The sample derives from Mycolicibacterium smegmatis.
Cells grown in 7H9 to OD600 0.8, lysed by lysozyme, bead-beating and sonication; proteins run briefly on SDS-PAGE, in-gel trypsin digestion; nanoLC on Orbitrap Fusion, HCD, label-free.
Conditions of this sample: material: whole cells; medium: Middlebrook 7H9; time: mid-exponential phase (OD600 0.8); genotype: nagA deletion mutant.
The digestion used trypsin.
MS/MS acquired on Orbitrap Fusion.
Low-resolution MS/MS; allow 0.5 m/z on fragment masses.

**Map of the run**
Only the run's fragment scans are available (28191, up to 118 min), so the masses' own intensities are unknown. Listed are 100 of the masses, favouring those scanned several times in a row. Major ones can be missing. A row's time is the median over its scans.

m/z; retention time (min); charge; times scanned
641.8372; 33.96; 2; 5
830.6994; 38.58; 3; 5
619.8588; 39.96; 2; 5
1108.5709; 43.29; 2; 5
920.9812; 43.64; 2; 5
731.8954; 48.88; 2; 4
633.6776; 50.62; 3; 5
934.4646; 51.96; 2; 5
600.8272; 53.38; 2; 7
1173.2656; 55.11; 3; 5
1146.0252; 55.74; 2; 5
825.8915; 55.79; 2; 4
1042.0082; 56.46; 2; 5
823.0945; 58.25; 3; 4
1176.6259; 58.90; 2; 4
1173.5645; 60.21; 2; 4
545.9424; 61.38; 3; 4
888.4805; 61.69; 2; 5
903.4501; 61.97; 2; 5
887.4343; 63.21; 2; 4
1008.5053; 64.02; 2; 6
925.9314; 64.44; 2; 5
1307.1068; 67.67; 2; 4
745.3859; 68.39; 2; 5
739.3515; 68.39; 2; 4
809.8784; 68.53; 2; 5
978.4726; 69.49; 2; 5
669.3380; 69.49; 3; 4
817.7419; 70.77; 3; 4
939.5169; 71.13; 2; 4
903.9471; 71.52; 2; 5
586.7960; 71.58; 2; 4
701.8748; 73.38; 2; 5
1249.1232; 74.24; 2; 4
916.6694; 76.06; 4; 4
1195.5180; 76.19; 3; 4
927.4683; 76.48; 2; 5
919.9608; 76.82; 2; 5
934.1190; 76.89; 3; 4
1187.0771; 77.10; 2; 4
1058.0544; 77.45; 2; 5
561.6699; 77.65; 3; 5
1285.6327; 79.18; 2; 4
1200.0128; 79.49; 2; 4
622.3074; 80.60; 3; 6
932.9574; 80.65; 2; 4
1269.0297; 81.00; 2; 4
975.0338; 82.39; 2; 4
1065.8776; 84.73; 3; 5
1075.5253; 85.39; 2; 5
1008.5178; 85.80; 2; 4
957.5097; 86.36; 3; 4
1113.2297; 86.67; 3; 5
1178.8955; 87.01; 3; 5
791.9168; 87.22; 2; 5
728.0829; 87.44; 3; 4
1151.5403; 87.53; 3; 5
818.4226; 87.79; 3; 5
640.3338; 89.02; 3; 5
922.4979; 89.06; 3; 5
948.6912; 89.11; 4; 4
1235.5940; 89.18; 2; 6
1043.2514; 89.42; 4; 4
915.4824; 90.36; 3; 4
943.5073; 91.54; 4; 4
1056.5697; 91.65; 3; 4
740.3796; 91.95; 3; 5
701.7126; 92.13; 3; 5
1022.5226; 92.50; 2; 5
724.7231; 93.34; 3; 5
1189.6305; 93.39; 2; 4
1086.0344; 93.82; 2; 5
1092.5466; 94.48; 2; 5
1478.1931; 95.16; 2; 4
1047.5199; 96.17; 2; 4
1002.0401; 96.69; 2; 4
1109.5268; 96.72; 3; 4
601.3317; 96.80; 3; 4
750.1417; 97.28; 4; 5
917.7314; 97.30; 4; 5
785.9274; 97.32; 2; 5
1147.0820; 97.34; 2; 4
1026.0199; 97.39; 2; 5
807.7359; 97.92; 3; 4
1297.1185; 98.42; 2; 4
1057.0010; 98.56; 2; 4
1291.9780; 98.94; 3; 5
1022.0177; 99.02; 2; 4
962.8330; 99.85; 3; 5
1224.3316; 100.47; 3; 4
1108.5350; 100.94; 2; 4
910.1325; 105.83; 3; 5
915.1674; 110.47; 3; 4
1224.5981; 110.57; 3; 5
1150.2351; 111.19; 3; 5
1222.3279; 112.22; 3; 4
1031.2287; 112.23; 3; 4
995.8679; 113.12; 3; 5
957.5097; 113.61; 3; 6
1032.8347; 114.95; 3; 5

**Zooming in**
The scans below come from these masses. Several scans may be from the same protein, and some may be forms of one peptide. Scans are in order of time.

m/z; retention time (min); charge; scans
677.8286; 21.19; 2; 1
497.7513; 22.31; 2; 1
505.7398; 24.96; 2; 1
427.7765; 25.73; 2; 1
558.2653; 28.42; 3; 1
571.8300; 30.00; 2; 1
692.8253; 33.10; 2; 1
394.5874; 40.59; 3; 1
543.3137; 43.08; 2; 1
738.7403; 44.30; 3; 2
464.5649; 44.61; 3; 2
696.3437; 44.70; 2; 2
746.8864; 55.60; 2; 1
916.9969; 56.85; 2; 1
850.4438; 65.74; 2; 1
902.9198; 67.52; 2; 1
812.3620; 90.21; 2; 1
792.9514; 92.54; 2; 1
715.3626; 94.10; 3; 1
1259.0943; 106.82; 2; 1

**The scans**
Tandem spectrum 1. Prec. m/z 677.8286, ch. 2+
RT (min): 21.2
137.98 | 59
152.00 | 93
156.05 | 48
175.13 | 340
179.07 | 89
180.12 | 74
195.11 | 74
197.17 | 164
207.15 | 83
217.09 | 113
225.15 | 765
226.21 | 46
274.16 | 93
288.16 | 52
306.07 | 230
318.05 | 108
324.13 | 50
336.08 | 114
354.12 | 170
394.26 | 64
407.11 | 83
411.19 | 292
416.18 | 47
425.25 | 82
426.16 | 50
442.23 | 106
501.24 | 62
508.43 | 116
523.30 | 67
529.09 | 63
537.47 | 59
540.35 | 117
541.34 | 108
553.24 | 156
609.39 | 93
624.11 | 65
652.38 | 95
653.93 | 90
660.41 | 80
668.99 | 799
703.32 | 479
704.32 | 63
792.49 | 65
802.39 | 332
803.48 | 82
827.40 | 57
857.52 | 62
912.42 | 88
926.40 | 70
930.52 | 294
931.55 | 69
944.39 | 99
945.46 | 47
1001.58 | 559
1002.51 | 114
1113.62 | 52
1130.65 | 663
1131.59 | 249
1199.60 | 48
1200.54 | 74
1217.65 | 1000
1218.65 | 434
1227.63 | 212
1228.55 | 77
Ions assigned: 1217.65 y10 | 668.99 prec-H2O^2 | 225.15 b2 | 1130.65 y9 | 1001.58 y8 | 703.32 y5 | 1218.65 y10 isotope | 175.13 y1 | 802.39 y6 | 930.52 y7 | 411.19 y3 | 1131.59 y9 isotope | 354.12 b3 | 197.17 a2 | 553.24 b5 | 540.35 y4 | 336.08 b3-H2O | 1002.51 y8 isotope | 944.39 b8 | 652.38 b6 | 609.39 y10^2 | 274.16 y2 | 912.42 y7-H2O | 407.11 b4-H2O | 207.15 b2-H2O | 425.25 b4 | 803.48 y6 isotope | 1200.54 y10-NH3 | 926.40 b8-H2O | 931.55 y7 isotope | 523.30 y4-NH3 | 394.26 y3-NH3 | 704.32 y5 isotope | 501.24 y8^2 | 1113.62 y9-NH3 | 1199.60 y10-H2O | 945.46 b8 isotope
Suggested sequence: HSEAQVYEHVR
Confidence in the match: firm, 99%
Alternative assignments: nothing close

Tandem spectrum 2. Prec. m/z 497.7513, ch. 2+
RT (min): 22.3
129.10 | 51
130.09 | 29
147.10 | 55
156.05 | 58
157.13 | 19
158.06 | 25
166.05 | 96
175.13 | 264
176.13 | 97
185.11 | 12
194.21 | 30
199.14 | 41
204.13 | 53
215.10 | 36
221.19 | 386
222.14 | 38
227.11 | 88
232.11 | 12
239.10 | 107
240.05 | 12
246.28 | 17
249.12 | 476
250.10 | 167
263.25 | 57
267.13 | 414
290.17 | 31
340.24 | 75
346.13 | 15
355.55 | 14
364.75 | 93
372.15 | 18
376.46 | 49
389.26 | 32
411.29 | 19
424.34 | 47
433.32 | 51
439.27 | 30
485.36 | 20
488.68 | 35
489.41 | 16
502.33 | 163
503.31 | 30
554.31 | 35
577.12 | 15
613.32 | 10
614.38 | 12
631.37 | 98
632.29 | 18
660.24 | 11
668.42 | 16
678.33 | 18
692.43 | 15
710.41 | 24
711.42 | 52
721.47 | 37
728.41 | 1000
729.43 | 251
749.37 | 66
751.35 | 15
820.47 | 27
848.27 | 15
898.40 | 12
Ions assigned: 728.41 y6 | 249.12 b2-H2O | 267.13 b2 | 175.13 y1 | 729.43 y6 isotope | 502.33 y4 | 239.10 a2 | 631.37 y5 | 364.75 y6^2 | 711.42 y6-NH3 | 433.32 y7^2 | 389.26 y3 | 290.17 y2 | 503.31 y4 isotope | 820.47 b7 | 158.06 y1-NH3 | 710.41 y6-H2O | 632.29 y5 isotope
Suggested sequence: EHPELVDR
Confidence in the match: firm, 99%
Alternative assignments: nothing close

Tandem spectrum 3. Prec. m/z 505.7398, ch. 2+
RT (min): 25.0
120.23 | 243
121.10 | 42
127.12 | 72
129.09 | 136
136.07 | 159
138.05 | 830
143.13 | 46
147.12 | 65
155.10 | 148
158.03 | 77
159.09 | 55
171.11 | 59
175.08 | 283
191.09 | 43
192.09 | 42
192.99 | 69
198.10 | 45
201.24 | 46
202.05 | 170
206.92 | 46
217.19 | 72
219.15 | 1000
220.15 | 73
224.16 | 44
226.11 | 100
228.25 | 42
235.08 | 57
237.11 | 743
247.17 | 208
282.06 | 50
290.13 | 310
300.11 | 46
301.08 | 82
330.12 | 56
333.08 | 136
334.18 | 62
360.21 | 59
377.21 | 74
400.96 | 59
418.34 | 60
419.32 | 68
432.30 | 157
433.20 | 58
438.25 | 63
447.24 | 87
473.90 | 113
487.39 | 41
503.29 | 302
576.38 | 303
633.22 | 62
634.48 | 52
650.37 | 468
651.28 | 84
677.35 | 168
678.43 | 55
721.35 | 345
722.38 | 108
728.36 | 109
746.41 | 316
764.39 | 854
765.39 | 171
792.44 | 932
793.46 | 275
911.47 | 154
Ions assigned: 219.15 b2 | 792.44 y8 | 650.37 y6 | 721.35 y7 | 290.13 b3 | 503.29 y5 | 175.08 y1 | 793.46 y8 isotope | 120.23 immonium F | 202.05 b2-NH3 | 432.30 y4 | 722.38 y7 isotope | 651.28 y6 isotope | 158.03 y1-NH3 | 433.20 y4 isotope | 201.24 b2-H2O | 191.09 a2
Suggested sequence: AM(+15.99)AAFAGAER
Confidence in the match: firm, 99%
Alternative assignments: nothing close

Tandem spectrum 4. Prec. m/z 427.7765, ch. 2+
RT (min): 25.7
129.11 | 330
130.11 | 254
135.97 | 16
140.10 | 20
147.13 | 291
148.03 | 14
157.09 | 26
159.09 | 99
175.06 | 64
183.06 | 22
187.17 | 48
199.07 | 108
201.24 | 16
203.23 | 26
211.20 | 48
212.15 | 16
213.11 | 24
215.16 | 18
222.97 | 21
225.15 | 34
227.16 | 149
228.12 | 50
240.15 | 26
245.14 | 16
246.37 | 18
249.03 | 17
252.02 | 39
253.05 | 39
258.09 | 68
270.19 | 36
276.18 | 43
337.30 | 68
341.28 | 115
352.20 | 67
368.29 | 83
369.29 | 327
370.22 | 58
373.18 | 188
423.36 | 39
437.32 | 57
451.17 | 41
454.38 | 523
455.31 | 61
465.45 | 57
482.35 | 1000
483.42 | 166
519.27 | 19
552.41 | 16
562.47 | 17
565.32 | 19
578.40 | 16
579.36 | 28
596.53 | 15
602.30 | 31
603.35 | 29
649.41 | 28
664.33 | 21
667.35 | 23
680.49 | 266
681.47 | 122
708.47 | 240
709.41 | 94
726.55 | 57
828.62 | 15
Ions assigned: 482.35 b4 | 454.38 a4 | 129.11 a1 | 369.29 b3 | 147.13 y1 | 680.49 y6-H2O or a6 | 708.47 b6 | 373.18 y3 | 483.42 b4 isotope | 341.28 a3 | 709.41 b6 isotope | 258.09 y2-H2O | 352.20 b3-NH3 | 370.22 b3 isotope | 276.18 y2 | 270.19 b2 | 579.36 b5
Suggested sequence: RLVIPEK
Confidence in the match: firm, 99%
Alternative assignments: nothing close

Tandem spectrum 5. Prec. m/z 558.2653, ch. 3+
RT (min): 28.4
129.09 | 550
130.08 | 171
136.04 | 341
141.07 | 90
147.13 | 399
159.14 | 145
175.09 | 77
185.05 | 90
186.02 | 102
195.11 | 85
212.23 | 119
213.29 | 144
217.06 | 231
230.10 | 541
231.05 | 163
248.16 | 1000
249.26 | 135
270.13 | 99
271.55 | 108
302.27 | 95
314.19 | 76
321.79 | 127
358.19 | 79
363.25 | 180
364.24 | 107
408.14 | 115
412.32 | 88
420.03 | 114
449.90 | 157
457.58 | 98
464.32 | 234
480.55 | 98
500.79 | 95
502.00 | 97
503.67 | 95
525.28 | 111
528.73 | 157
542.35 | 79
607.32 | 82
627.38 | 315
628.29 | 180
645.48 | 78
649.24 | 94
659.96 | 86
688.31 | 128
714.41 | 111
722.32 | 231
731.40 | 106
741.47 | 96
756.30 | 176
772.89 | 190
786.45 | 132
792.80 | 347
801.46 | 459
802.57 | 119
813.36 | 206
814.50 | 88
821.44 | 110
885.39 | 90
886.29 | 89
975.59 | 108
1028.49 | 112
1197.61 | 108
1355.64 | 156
Ions assigned: 248.16 y2 | 129.09 b2 | 230.10 b3 | 801.46 y14^2 | 147.13 y1 | 136.04 immonium Y | 627.38 y5 | 464.32 y4 | 722.32 y12^2 | 813.36 y7 | 772.89 y13^2 | 363.25 y3 | 756.30 y6 | 1028.49 b10-H2O | 457.58 y8^2 | 814.50 y7 isotope | 314.19 y5^2
Suggested sequence: AGTERPFTGEYTDTK
Confidence in the match: firm, 99%
Alternative assignments: nothing close

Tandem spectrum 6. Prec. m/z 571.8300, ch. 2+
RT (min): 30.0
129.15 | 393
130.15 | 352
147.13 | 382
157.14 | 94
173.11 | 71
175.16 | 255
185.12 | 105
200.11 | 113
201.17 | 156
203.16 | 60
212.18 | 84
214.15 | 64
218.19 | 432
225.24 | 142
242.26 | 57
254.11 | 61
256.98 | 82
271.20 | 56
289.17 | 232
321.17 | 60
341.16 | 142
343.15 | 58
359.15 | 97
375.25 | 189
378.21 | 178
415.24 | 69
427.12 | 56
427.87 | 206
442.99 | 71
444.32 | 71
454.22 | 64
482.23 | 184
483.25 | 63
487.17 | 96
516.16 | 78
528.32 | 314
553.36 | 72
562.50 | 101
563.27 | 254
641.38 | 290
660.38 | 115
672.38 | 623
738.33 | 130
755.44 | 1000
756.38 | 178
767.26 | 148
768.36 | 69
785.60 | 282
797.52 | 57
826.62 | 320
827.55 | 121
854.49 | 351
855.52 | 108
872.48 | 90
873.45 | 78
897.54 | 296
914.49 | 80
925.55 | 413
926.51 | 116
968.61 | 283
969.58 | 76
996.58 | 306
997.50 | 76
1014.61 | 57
Ions assigned: 755.44 b6 | 218.19 y2 | 925.55 b8 | 129.15 a1 | 147.13 y1 | 854.49 b7 | 528.32 b4 | 996.58 b9 | 897.54 a8 | 641.38 b5 | 968.61 y9-H2O or a9 | 289.17 y3 | 427.87 b7^2 | 756.38 b6 isotope | 378.21 b6^2 | 201.17 y2-NH3 | 738.33 b6-NH3 | 926.51 b8 isotope | 200.11 y2-H2O | 855.52 b7 isotope | 997.50 b9 isotope | 415.24 b3 | 321.17 b5^2 | 271.20 y3-H2O
Suggested sequence: REELLNVAAK
Confidence in the match: firm, 99%
Alternative assignments: nothing close

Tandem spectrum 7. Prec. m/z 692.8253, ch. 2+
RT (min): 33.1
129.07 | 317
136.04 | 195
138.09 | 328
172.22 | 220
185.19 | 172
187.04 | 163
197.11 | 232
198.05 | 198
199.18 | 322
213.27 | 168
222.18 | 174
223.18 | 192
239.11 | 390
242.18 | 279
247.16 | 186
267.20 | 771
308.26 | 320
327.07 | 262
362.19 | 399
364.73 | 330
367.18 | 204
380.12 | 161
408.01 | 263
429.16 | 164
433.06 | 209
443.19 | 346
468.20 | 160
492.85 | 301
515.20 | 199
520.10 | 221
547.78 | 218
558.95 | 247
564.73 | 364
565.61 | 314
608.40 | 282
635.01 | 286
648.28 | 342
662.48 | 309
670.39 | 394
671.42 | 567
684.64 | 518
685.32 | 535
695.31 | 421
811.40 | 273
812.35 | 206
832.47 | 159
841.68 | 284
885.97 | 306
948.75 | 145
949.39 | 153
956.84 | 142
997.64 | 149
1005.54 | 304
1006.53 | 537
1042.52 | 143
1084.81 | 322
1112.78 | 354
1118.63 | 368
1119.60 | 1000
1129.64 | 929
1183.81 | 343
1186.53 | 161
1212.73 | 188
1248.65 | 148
Ions assigned: 267.20 b2 | 362.19 b3-H2O | 239.11 a2 | 1118.63 y8 | 648.28 y4 | 1005.54 y7 | 811.40 y5 | 136.04 immonium Y | 380.12 b3 | 468.20 y3-NH3 | 948.75 y6
Suggested sequence: HEIGHYYFYR
Confidence in the match: firm, 99%
Alternative assignments: nothing close

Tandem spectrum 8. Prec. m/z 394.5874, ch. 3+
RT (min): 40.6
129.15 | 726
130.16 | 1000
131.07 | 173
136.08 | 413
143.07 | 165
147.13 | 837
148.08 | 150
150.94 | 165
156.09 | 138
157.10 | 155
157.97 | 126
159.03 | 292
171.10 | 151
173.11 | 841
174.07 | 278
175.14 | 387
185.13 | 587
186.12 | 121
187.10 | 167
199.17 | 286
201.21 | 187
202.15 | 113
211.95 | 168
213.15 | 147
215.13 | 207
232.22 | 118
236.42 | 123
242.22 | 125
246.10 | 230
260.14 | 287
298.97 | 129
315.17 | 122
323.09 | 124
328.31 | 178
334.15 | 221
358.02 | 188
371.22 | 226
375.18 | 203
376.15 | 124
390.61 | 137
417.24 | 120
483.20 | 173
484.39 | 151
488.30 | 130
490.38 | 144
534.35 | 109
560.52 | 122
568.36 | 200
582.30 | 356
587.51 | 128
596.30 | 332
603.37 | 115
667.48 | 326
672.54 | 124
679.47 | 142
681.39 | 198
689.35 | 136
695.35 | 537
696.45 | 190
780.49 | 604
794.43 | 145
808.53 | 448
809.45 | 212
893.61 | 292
Ions assigned: 147.13 y1 | 129.15 y1-H2O | 185.13 a2 | 695.35 b6 | 808.53 b7 | 260.14 y2 | 809.45 b7 isotope | 696.45 b6 isotope | 328.31 b3 | 242.22 y2-H2O | 534.35 y9^2
Suggested sequence: IVDRPNLLIK at M+1
Confidence in the match: fair, 80%
Alternative assignments: nothing close

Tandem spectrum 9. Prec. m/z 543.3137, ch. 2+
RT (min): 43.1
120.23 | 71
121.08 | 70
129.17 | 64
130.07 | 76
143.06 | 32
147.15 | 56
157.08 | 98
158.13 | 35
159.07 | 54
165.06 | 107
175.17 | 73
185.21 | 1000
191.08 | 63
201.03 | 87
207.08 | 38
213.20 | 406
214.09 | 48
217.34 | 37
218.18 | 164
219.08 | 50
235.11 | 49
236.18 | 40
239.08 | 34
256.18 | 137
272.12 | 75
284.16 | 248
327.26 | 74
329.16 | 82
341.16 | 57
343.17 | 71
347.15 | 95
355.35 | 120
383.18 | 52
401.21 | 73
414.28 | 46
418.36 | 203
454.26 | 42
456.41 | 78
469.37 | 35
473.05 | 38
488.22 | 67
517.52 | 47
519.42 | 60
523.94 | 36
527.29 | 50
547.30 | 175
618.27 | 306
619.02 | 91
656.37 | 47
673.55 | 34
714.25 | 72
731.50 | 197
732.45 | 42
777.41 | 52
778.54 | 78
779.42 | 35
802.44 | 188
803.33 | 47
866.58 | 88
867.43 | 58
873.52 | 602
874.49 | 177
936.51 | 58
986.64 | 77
Ions assigned: 185.21 a2 | 873.52 y9 | 213.20 b2 | 618.27 y6 | 284.16 b3 | 418.36 y4 | 731.50 y7 | 802.44 y8 | 874.49 y9 isotope | 547.30 y5 | 218.18 y2 | 256.18 a3 | 355.35 b4 | 347.15 y3 | 201.03 y2-NH3 | 329.16 y3-H2O | 986.64 y10 | 130.07 y1-NH3 | 327.26 a4 | 401.21 y4-NH3 | 129.17 y1-H2O | 147.15 y1 | 803.33 y8 isotope | 732.45 y7 isotope
Suggested sequence: VLAAIAEAEAK
Confidence in the match: firm, 99%
Alternative assignments: nothing close

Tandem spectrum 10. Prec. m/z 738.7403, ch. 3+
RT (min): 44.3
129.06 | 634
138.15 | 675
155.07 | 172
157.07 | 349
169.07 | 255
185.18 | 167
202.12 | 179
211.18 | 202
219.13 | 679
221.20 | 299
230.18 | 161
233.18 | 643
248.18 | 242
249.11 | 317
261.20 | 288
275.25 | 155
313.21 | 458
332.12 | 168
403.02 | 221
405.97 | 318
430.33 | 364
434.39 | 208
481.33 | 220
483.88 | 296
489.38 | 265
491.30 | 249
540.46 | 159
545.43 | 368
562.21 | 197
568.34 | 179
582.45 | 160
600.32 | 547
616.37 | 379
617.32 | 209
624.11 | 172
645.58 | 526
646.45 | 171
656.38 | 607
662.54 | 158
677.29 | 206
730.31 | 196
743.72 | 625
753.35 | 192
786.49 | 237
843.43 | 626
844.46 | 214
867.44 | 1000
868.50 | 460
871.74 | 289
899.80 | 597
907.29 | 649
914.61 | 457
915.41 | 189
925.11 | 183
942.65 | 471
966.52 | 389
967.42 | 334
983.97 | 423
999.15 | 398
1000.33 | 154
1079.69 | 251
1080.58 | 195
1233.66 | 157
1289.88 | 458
Ions assigned: 867.44 y9 | 743.72 y15^2 | 656.38 y20^3 | 899.80 y18^2 | 600.32 y18^3 | 645.58 y13^2 | 868.50 y9 isotope | 1289.88 y13 | 983.97 y20^2 | 966.52 y10 | 616.37 y6 | 545.43 y5 | 430.33 y4 | 157.07 y1-H2O | 405.97 y8^2 | 249.11 b2 | 221.20 a2 | 483.88 y10^2 | 1079.69 y11 | 434.39 y9^2 | 1080.58 y11 isotope | 753.35 y7 | 568.34 b11^2 | 540.46 y11^2
Suggested sequence: M(+15.99)TPAPSKPVPILVGGHADAALR
Confidence in the match: firm, 99%
Alternative assignments: nothing close

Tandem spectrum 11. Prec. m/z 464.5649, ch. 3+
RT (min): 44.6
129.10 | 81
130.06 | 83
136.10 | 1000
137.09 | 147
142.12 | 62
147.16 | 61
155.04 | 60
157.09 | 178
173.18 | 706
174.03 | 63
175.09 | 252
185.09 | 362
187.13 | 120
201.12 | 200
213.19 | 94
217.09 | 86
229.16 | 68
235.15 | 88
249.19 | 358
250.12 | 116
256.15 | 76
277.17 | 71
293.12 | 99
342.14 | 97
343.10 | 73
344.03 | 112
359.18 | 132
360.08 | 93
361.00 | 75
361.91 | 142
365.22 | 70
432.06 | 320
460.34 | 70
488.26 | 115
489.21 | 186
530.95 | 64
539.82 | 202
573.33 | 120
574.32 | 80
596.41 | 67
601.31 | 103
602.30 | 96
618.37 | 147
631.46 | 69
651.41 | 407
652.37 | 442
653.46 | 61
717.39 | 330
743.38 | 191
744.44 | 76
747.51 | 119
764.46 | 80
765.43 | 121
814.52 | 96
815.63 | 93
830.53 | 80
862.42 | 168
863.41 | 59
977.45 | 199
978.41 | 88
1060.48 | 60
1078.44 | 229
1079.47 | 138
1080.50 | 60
Ions assigned: 173.18 a2 | 432.06 y6^2 or y3 | 1078.44 y8 | 539.82 y8^2 | 201.12 b2 | 977.45 y7 | 489.21 y7^2 | 862.42 y6 | 618.37 y4 | 1079.47 y8 isotope | 747.51 y5 | 601.31 y4-NH3 | 978.41 y7 isotope | 130.06 y1-NH3 | 129.10 y1-H2O | 365.22 y5-H2O^2 | 596.41 y9^2 | 530.95 y8-H2O^2 | 147.16 y1 | 1060.48 y8-H2O | 863.41 y6 isotope
Suggested sequence: LSLTDDEWREK
Confidence in the match: firm, 99%
Alternative assignments: nothing close

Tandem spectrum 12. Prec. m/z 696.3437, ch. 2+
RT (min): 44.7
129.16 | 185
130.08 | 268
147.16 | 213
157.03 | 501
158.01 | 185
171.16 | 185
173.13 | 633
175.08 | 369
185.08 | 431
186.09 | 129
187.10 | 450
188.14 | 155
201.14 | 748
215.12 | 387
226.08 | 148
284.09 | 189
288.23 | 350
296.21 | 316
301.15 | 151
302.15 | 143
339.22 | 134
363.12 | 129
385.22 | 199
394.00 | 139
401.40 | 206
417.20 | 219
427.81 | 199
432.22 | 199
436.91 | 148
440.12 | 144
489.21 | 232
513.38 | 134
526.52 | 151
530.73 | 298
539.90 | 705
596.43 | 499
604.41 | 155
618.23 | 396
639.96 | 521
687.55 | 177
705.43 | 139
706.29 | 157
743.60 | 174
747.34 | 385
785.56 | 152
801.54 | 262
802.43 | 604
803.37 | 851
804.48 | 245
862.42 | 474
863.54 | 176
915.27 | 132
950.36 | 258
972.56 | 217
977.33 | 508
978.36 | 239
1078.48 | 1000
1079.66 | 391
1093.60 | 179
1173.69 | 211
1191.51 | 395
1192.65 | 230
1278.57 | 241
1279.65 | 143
Same neutral mass as scan 11, at another charge and at about the same time. Recurring here: scan 11's y4, y5, y6, y7, y7^2, y8, y8^2 and y9^2.
Ions assigned: 1078.48 y8 | 201.14 b2 | 539.90 y8^2 | 173.13 a2 | 639.96 y10^2 | 977.33 y7 | 596.43 y9^2 | 862.42 y6 | 618.23 y4 | 1191.51 y9 | 1079.66 y8 isotope | 747.34 y5 | 296.21 b3-H2O | 130.08 y1-NH3 | 1278.57 y10 | 978.36 y7 isotope | 489.21 y7^2 | 1192.65 y9 isotope | 147.16 y1 | 432.22 y3 | 129.16 y1-H2O | 687.55 prec-H2O^2 | 863.54 y6 isotope | 1279.65 y10 isotope
Suggested sequence: LSLTDDEWREK
Confidence in the match: firm, 99%
Alternative assignments: nothing close

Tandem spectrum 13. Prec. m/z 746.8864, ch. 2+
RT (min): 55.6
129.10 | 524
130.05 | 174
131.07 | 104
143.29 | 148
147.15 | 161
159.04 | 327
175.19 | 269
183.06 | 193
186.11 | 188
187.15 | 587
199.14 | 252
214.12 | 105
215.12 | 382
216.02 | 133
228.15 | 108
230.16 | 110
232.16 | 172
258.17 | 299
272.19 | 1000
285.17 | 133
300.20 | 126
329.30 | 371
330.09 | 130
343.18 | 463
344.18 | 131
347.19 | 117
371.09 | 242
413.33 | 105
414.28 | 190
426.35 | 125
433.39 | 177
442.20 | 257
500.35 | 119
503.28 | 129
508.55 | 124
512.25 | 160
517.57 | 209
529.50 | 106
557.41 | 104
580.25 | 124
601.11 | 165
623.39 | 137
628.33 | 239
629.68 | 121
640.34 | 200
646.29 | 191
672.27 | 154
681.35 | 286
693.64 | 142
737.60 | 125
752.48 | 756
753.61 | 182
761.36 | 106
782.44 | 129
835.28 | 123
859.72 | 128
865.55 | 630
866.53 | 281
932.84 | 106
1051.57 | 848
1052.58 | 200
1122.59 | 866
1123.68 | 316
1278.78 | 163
Ions assigned: 272.19 b3 | 1122.59 y10 | 1051.57 y9 | 752.48 y7 | 865.55 y8 | 187.15 a2 | 343.18 a4 | 215.12 b2 | 329.30 y3 | 159.04 immonium W | 1123.68 y10 isotope | 681.35 y6 | 866.53 y8 isotope | 175.19 y1 | 442.20 b5 | 371.09 b4 | 628.33 b6 | 1052.58 y9 isotope | 414.28 a5 | 753.61 y7 isotope | 433.39 y8^2 | 232.16 y2 | 1278.78 y12 | 580.25 y5 | 214.12 y2-H2O
Suggested sequence: DVGVAWIATNHPGR
Confidence in the match: firm, 99%
Alternative assignments: nothing close

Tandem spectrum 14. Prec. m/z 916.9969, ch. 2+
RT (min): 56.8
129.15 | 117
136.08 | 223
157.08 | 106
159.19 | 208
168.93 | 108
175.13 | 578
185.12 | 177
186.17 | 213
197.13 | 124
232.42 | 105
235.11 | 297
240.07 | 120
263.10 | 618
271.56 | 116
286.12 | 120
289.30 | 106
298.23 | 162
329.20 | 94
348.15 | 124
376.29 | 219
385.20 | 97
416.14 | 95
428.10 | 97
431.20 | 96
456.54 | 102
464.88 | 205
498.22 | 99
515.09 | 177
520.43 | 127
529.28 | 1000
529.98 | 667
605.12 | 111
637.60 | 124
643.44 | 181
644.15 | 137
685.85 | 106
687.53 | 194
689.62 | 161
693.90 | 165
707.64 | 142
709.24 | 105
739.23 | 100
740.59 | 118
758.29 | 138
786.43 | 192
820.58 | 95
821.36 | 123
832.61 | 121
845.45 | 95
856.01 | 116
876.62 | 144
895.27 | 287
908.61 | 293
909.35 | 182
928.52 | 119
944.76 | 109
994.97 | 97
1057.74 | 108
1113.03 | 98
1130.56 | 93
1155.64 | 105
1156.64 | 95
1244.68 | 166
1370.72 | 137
Ions assigned: 175.13 y1 or a2 | 643.44 b6 | 185.12 b2-H2O | 876.62 y8-NH3 | 740.59 b7 | 289.30 y2 | 428.10 b4
Suggested sequence: TTQPQSPVTVTPPLPNR
Confidence in the match: fair, 70%
Alternative assignments: nothing close

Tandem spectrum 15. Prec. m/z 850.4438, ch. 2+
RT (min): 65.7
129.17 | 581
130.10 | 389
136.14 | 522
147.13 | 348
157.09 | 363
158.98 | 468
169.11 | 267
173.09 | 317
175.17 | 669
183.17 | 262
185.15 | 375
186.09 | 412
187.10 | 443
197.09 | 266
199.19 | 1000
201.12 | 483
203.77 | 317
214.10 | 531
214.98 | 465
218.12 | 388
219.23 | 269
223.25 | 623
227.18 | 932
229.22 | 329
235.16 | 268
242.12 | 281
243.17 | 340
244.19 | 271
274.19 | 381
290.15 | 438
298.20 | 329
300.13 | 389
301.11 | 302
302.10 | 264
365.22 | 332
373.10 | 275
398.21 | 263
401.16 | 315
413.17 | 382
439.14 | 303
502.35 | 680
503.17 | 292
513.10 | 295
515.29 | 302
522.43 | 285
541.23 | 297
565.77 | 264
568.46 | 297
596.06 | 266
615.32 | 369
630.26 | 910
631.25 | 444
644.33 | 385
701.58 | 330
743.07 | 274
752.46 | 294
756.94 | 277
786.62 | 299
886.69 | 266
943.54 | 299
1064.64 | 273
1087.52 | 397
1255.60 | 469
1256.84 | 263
Ions assigned: 199.19 a2 | 227.18 b2 | 630.26 y5 | 502.35 y4 | 129.17 y1-H2O | 158.98 immonium W | 631.25 y5 isotope | 218.12 y2 | 644.33 y10^2 | 413.17 b4 | 147.13 y1 | 365.22 y3 | 298.20 b3 | 503.17 y4 isotope
Suggested sequence: ILADWDNELKHFAK
Confidence in the match: firm, 99%
Alternative assignments: nothing close

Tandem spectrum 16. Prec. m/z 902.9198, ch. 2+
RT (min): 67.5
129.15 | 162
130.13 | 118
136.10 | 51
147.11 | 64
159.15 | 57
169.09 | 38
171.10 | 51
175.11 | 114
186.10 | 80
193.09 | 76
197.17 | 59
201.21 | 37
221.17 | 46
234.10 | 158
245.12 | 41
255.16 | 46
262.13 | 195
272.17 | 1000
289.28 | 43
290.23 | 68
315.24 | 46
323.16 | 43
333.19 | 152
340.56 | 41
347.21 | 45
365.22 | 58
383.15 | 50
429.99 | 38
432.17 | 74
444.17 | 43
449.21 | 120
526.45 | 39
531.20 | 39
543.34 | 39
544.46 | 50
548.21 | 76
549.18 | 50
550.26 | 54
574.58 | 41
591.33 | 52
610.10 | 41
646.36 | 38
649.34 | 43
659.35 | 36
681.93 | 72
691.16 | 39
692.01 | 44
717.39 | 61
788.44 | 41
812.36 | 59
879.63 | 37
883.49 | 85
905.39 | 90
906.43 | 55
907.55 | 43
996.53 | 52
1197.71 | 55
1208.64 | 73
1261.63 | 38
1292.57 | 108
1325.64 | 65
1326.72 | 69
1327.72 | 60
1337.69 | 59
Ions assigned: 272.17 y2 | 262.13 b2 | 234.10 a2 | 333.19 b3 | 175.11 y1 | 905.39 b10-NH3 | 883.49 y7 | 1326.72 y12-H2O | 1327.72 y12-H2O isotope | 812.36 y6 | 1197.71 y11 | 906.43 b10-NH3 isotope | 550.26 y4 | 996.53 y8 | 591.33 b6-NH3 | 136.10 immonium Y | 315.24 b3-H2O | 255.16 y2-NH3 | 444.17 b5-NH3 | 649.34 y5 | 245.12 b2-NH3
Suggested sequence: NFAAGM(+15.99)SGGIAYVYDPR
Confidence in the match: firm, 99%
Alternative assignments: nothing close

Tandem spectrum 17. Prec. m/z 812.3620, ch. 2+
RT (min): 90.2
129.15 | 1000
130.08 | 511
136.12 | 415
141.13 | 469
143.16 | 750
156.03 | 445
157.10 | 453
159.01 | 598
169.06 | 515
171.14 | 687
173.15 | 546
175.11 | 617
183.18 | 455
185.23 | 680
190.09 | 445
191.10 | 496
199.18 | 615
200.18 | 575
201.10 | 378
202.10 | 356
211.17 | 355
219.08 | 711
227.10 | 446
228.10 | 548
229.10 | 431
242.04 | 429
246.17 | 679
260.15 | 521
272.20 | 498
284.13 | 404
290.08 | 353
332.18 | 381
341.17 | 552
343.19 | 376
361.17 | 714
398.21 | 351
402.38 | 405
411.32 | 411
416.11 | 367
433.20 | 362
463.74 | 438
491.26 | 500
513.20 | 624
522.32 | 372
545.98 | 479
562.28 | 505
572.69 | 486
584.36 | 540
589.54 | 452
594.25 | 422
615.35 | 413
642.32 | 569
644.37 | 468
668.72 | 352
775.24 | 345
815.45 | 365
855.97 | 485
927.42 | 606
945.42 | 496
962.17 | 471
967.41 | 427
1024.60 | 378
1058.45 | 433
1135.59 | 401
Ions assigned: 143.16 a2 | 171.14 b2 | 513.20 b6-H2O | 272.20 b3 | 945.42 b10 | 644.37 b7 | 190.09 y2 | 1058.45 b11 | 416.11 b5 | 398.21 b5-H2O
Suggested sequence: GLTGSDIDDAIM(+15.99)AASNG
Confidence in the match: good, 90%
Alternative assignments: nothing close

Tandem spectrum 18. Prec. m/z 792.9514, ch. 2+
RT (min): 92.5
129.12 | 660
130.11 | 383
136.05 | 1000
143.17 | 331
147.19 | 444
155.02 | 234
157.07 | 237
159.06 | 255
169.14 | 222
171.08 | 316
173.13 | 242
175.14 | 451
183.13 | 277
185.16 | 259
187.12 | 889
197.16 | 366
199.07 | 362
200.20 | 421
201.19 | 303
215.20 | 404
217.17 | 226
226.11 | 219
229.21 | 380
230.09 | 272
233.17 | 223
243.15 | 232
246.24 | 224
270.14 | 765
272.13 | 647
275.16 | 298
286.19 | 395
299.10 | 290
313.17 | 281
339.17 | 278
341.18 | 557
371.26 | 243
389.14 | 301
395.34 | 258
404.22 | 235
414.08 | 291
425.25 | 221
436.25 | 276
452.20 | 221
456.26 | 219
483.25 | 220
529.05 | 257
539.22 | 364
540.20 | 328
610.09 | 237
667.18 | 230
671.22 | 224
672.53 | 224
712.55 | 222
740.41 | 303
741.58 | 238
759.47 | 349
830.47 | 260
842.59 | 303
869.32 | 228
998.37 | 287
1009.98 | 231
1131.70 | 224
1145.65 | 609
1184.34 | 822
Ions assigned: 270.14 b3 | 272.13 y2 | 1145.65 y11 | 341.18 b4 | 175.14 y1 | 759.47 y7 | 143.17 a2 | 171.08 b2 | 313.17 a4 | 830.47 y8 | 157.07 y1-H2O
Suggested sequence: GLVAVSDLASSSLLPR
Confidence in the match: firm, 99%
Alternative assignments: nothing close

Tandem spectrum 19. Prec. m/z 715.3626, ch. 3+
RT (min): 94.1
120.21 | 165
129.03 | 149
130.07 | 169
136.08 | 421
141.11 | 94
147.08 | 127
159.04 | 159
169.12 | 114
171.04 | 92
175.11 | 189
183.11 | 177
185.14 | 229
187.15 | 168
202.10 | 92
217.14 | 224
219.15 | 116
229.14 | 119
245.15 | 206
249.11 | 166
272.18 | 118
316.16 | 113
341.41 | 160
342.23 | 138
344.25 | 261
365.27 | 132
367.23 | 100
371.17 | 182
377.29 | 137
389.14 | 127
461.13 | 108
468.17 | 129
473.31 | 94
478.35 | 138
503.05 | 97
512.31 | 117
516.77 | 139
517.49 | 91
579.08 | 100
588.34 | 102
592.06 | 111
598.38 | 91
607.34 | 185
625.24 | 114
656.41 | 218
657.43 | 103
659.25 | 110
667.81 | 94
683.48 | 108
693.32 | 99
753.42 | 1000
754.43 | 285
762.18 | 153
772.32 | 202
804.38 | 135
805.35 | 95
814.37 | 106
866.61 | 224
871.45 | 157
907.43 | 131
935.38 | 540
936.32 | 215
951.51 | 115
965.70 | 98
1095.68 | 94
Ions assigned: 753.42 y7 | 935.38 b8 | 136.08 immonium Y | 754.43 y7 isotope | 866.61 y8 | 656.41 y6 | 936.32 b8 isotope | 772.32 b7 | 130.07 y1-NH3 | 120.21 immonium F | 516.77 b9^2 | 377.29 y7^2 | 907.43 a8 | 468.17 b8^2 | 147.08 y1 | 389.14 y3 | 659.25 b6 | 657.43 y6 isotope | 965.70 y9 | 1095.68 y10-NH3
Suggested sequence: SM(+15.99)GHDDLYPFVLPPAVLEK
Confidence in the match: firm, 99%
Alternative assignments: nothing close

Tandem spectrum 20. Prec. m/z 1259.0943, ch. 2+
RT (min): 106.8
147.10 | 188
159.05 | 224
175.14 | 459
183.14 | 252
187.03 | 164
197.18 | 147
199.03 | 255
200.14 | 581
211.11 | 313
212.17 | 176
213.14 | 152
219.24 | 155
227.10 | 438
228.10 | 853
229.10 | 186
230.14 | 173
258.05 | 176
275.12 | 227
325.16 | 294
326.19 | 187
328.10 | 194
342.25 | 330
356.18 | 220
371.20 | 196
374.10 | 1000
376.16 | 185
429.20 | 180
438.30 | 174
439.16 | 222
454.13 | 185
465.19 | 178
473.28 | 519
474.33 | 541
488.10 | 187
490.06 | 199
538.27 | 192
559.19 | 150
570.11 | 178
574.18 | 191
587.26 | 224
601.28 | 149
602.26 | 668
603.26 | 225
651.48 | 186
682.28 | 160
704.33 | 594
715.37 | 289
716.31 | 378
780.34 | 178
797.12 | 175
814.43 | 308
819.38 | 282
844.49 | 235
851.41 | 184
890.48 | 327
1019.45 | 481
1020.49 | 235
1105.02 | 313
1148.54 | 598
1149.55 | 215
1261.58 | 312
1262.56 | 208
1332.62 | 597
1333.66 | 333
Ions assigned: 228.10 b2 | 1148.54 y9 | 1332.62 y11 | 704.33 y5 | 200.14 a2 | 474.33 y3 | 1019.45 y8 | 175.14 y1 | 1333.66 y11 isotope | 342.25 b3 | 890.48 y7 | 211.11 b2-NH3 | 1261.58 y10 | 814.43 b7 | 325.16 b3-NH3 | 715.37 b6 | 819.38 y6 | 1020.49 y8 isotope | 159.05 immonium W | 439.16 b4 | 1149.55 y9 isotope | 1262.56 y10 isotope
Suggested sequence: NLNPEM(+15.99)VEIEALEEADTEWLR
Confidence in the match: firm, 99%
Alternative assignments: nothing close

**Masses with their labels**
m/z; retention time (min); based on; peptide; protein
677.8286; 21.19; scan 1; HSEAQVYEHVR; Transcriptional regulatory protein (Possibly TetR-family) (I7FCH9)
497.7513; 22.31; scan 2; EHPELVDR; glpQ1
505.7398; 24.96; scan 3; AM(+15.99)AAFAGAER; Zinc-ribbon domain-containing protein (I7FL11)
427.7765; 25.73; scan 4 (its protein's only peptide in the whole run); RLVIPEK; Anti-sigma-factor antagonist (I7G221) (rests on one peptide)
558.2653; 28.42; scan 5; AGTERPFTGEYTDTK; peptide-methionine (R)-S-oxide reductase (I7FK99)
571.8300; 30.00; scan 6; REELLNVAAK; Transcriptional regulatory protein (Possibly TetR-family) (I7FCH9)
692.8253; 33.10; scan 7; HEIGHYYFYR; Zinc-ribbon domain-containing protein (I7FL11)
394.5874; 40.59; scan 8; IVDRPNLLIK at M+1 (uncertain); tal, if the peptide is right
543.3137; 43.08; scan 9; VLAAIAEAEAK; Ferredoxin-dependent glutamate synthase 1 (A0R684)
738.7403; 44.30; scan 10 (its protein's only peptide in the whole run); M(+15.99)TPAPSKPVPILVGGHADAALR; Luciferase-like domain-containing protein (A4ZHT5) (rests on one peptide)
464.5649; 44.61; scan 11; LSLTDDEWREK; peptide-methionine (R)-S-oxide reductase (I7FK99)
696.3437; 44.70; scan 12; LSLTDDEWREK; peptide-methionine (R)-S-oxide reductase (I7FK99)
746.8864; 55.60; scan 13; DVGVAWIATNHPGR; glpQ1
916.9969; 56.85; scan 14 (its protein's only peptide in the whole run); TTQPQSPVTVTPPLPNR (uncertain); peptidoglycan glycosyltransferase (A0QNG4), if the peptide is right (rests on one peptide)
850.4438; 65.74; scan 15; ILADWDNELKHFAK; Ferredoxin-dependent glutamate synthase 1 (A0R684)
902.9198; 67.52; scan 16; NFAAGM(+15.99)SGGIAYVYDPR; Ferredoxin-dependent glutamate synthase 1 (A0R684)
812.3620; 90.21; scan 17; GLTGSDIDDAIM(+15.99)AASNG; Ferredoxin-dependent glutamate synthase 1 (A0R684)
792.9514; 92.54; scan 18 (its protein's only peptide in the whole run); GLVAVSDLASSSLLPR; Glutamine--fructose-6-phosphate aminotransferase [isomerizing] (I7GF67) (rests on one peptide)
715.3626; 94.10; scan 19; SM(+15.99)GHDDLYPFVLPPAVLEK; Zinc-ribbon domain-containing protein (I7FL11)
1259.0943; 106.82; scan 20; NLNPEM(+15.99)VEIEALEEADTEWLR; Ferredoxin-dependent glutamate synthase 1 (A0R684)

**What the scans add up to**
- Scans 1 and 6: 2 peptides of Transcriptional regulatory protein (Possibly TetR-family) (MSMEI_0116, I7FCH9). These scans cover residues 12-21 and 127-137 of its 219 residues.
- Scans 2 and 13: 2 peptides of Glycerophosphoryl diester phosphodiesterase (glpQ1, I7GFR9). These scans cover residues 222-229 and 253-266 of its 281 residues.
- Scans 3, 7 and 19: 3 peptides of Zinc-ribbon domain-containing protein (MSMEI_2944, I7FL11). These scans cover residues 97-106, 186-195 and 310-328 of its 342 residues.
- Scans 5, 11 and 12: 2 peptides of peptide-methionine (R)-S-oxide reductase (MSMEI_2715, I7FK99). These scans cover residues 8-18 and 30-44 of its 137 residues.
- Scans 9, 15, 16, 17 and 20: 5 peptides of Ferredoxin-dependent glutamate synthase 1 (MSMEG_6459, A0R684). These scans cover residues 1433-1449, 1455-1475, 1493-1506 and 1515-1542 of its 1542 residues.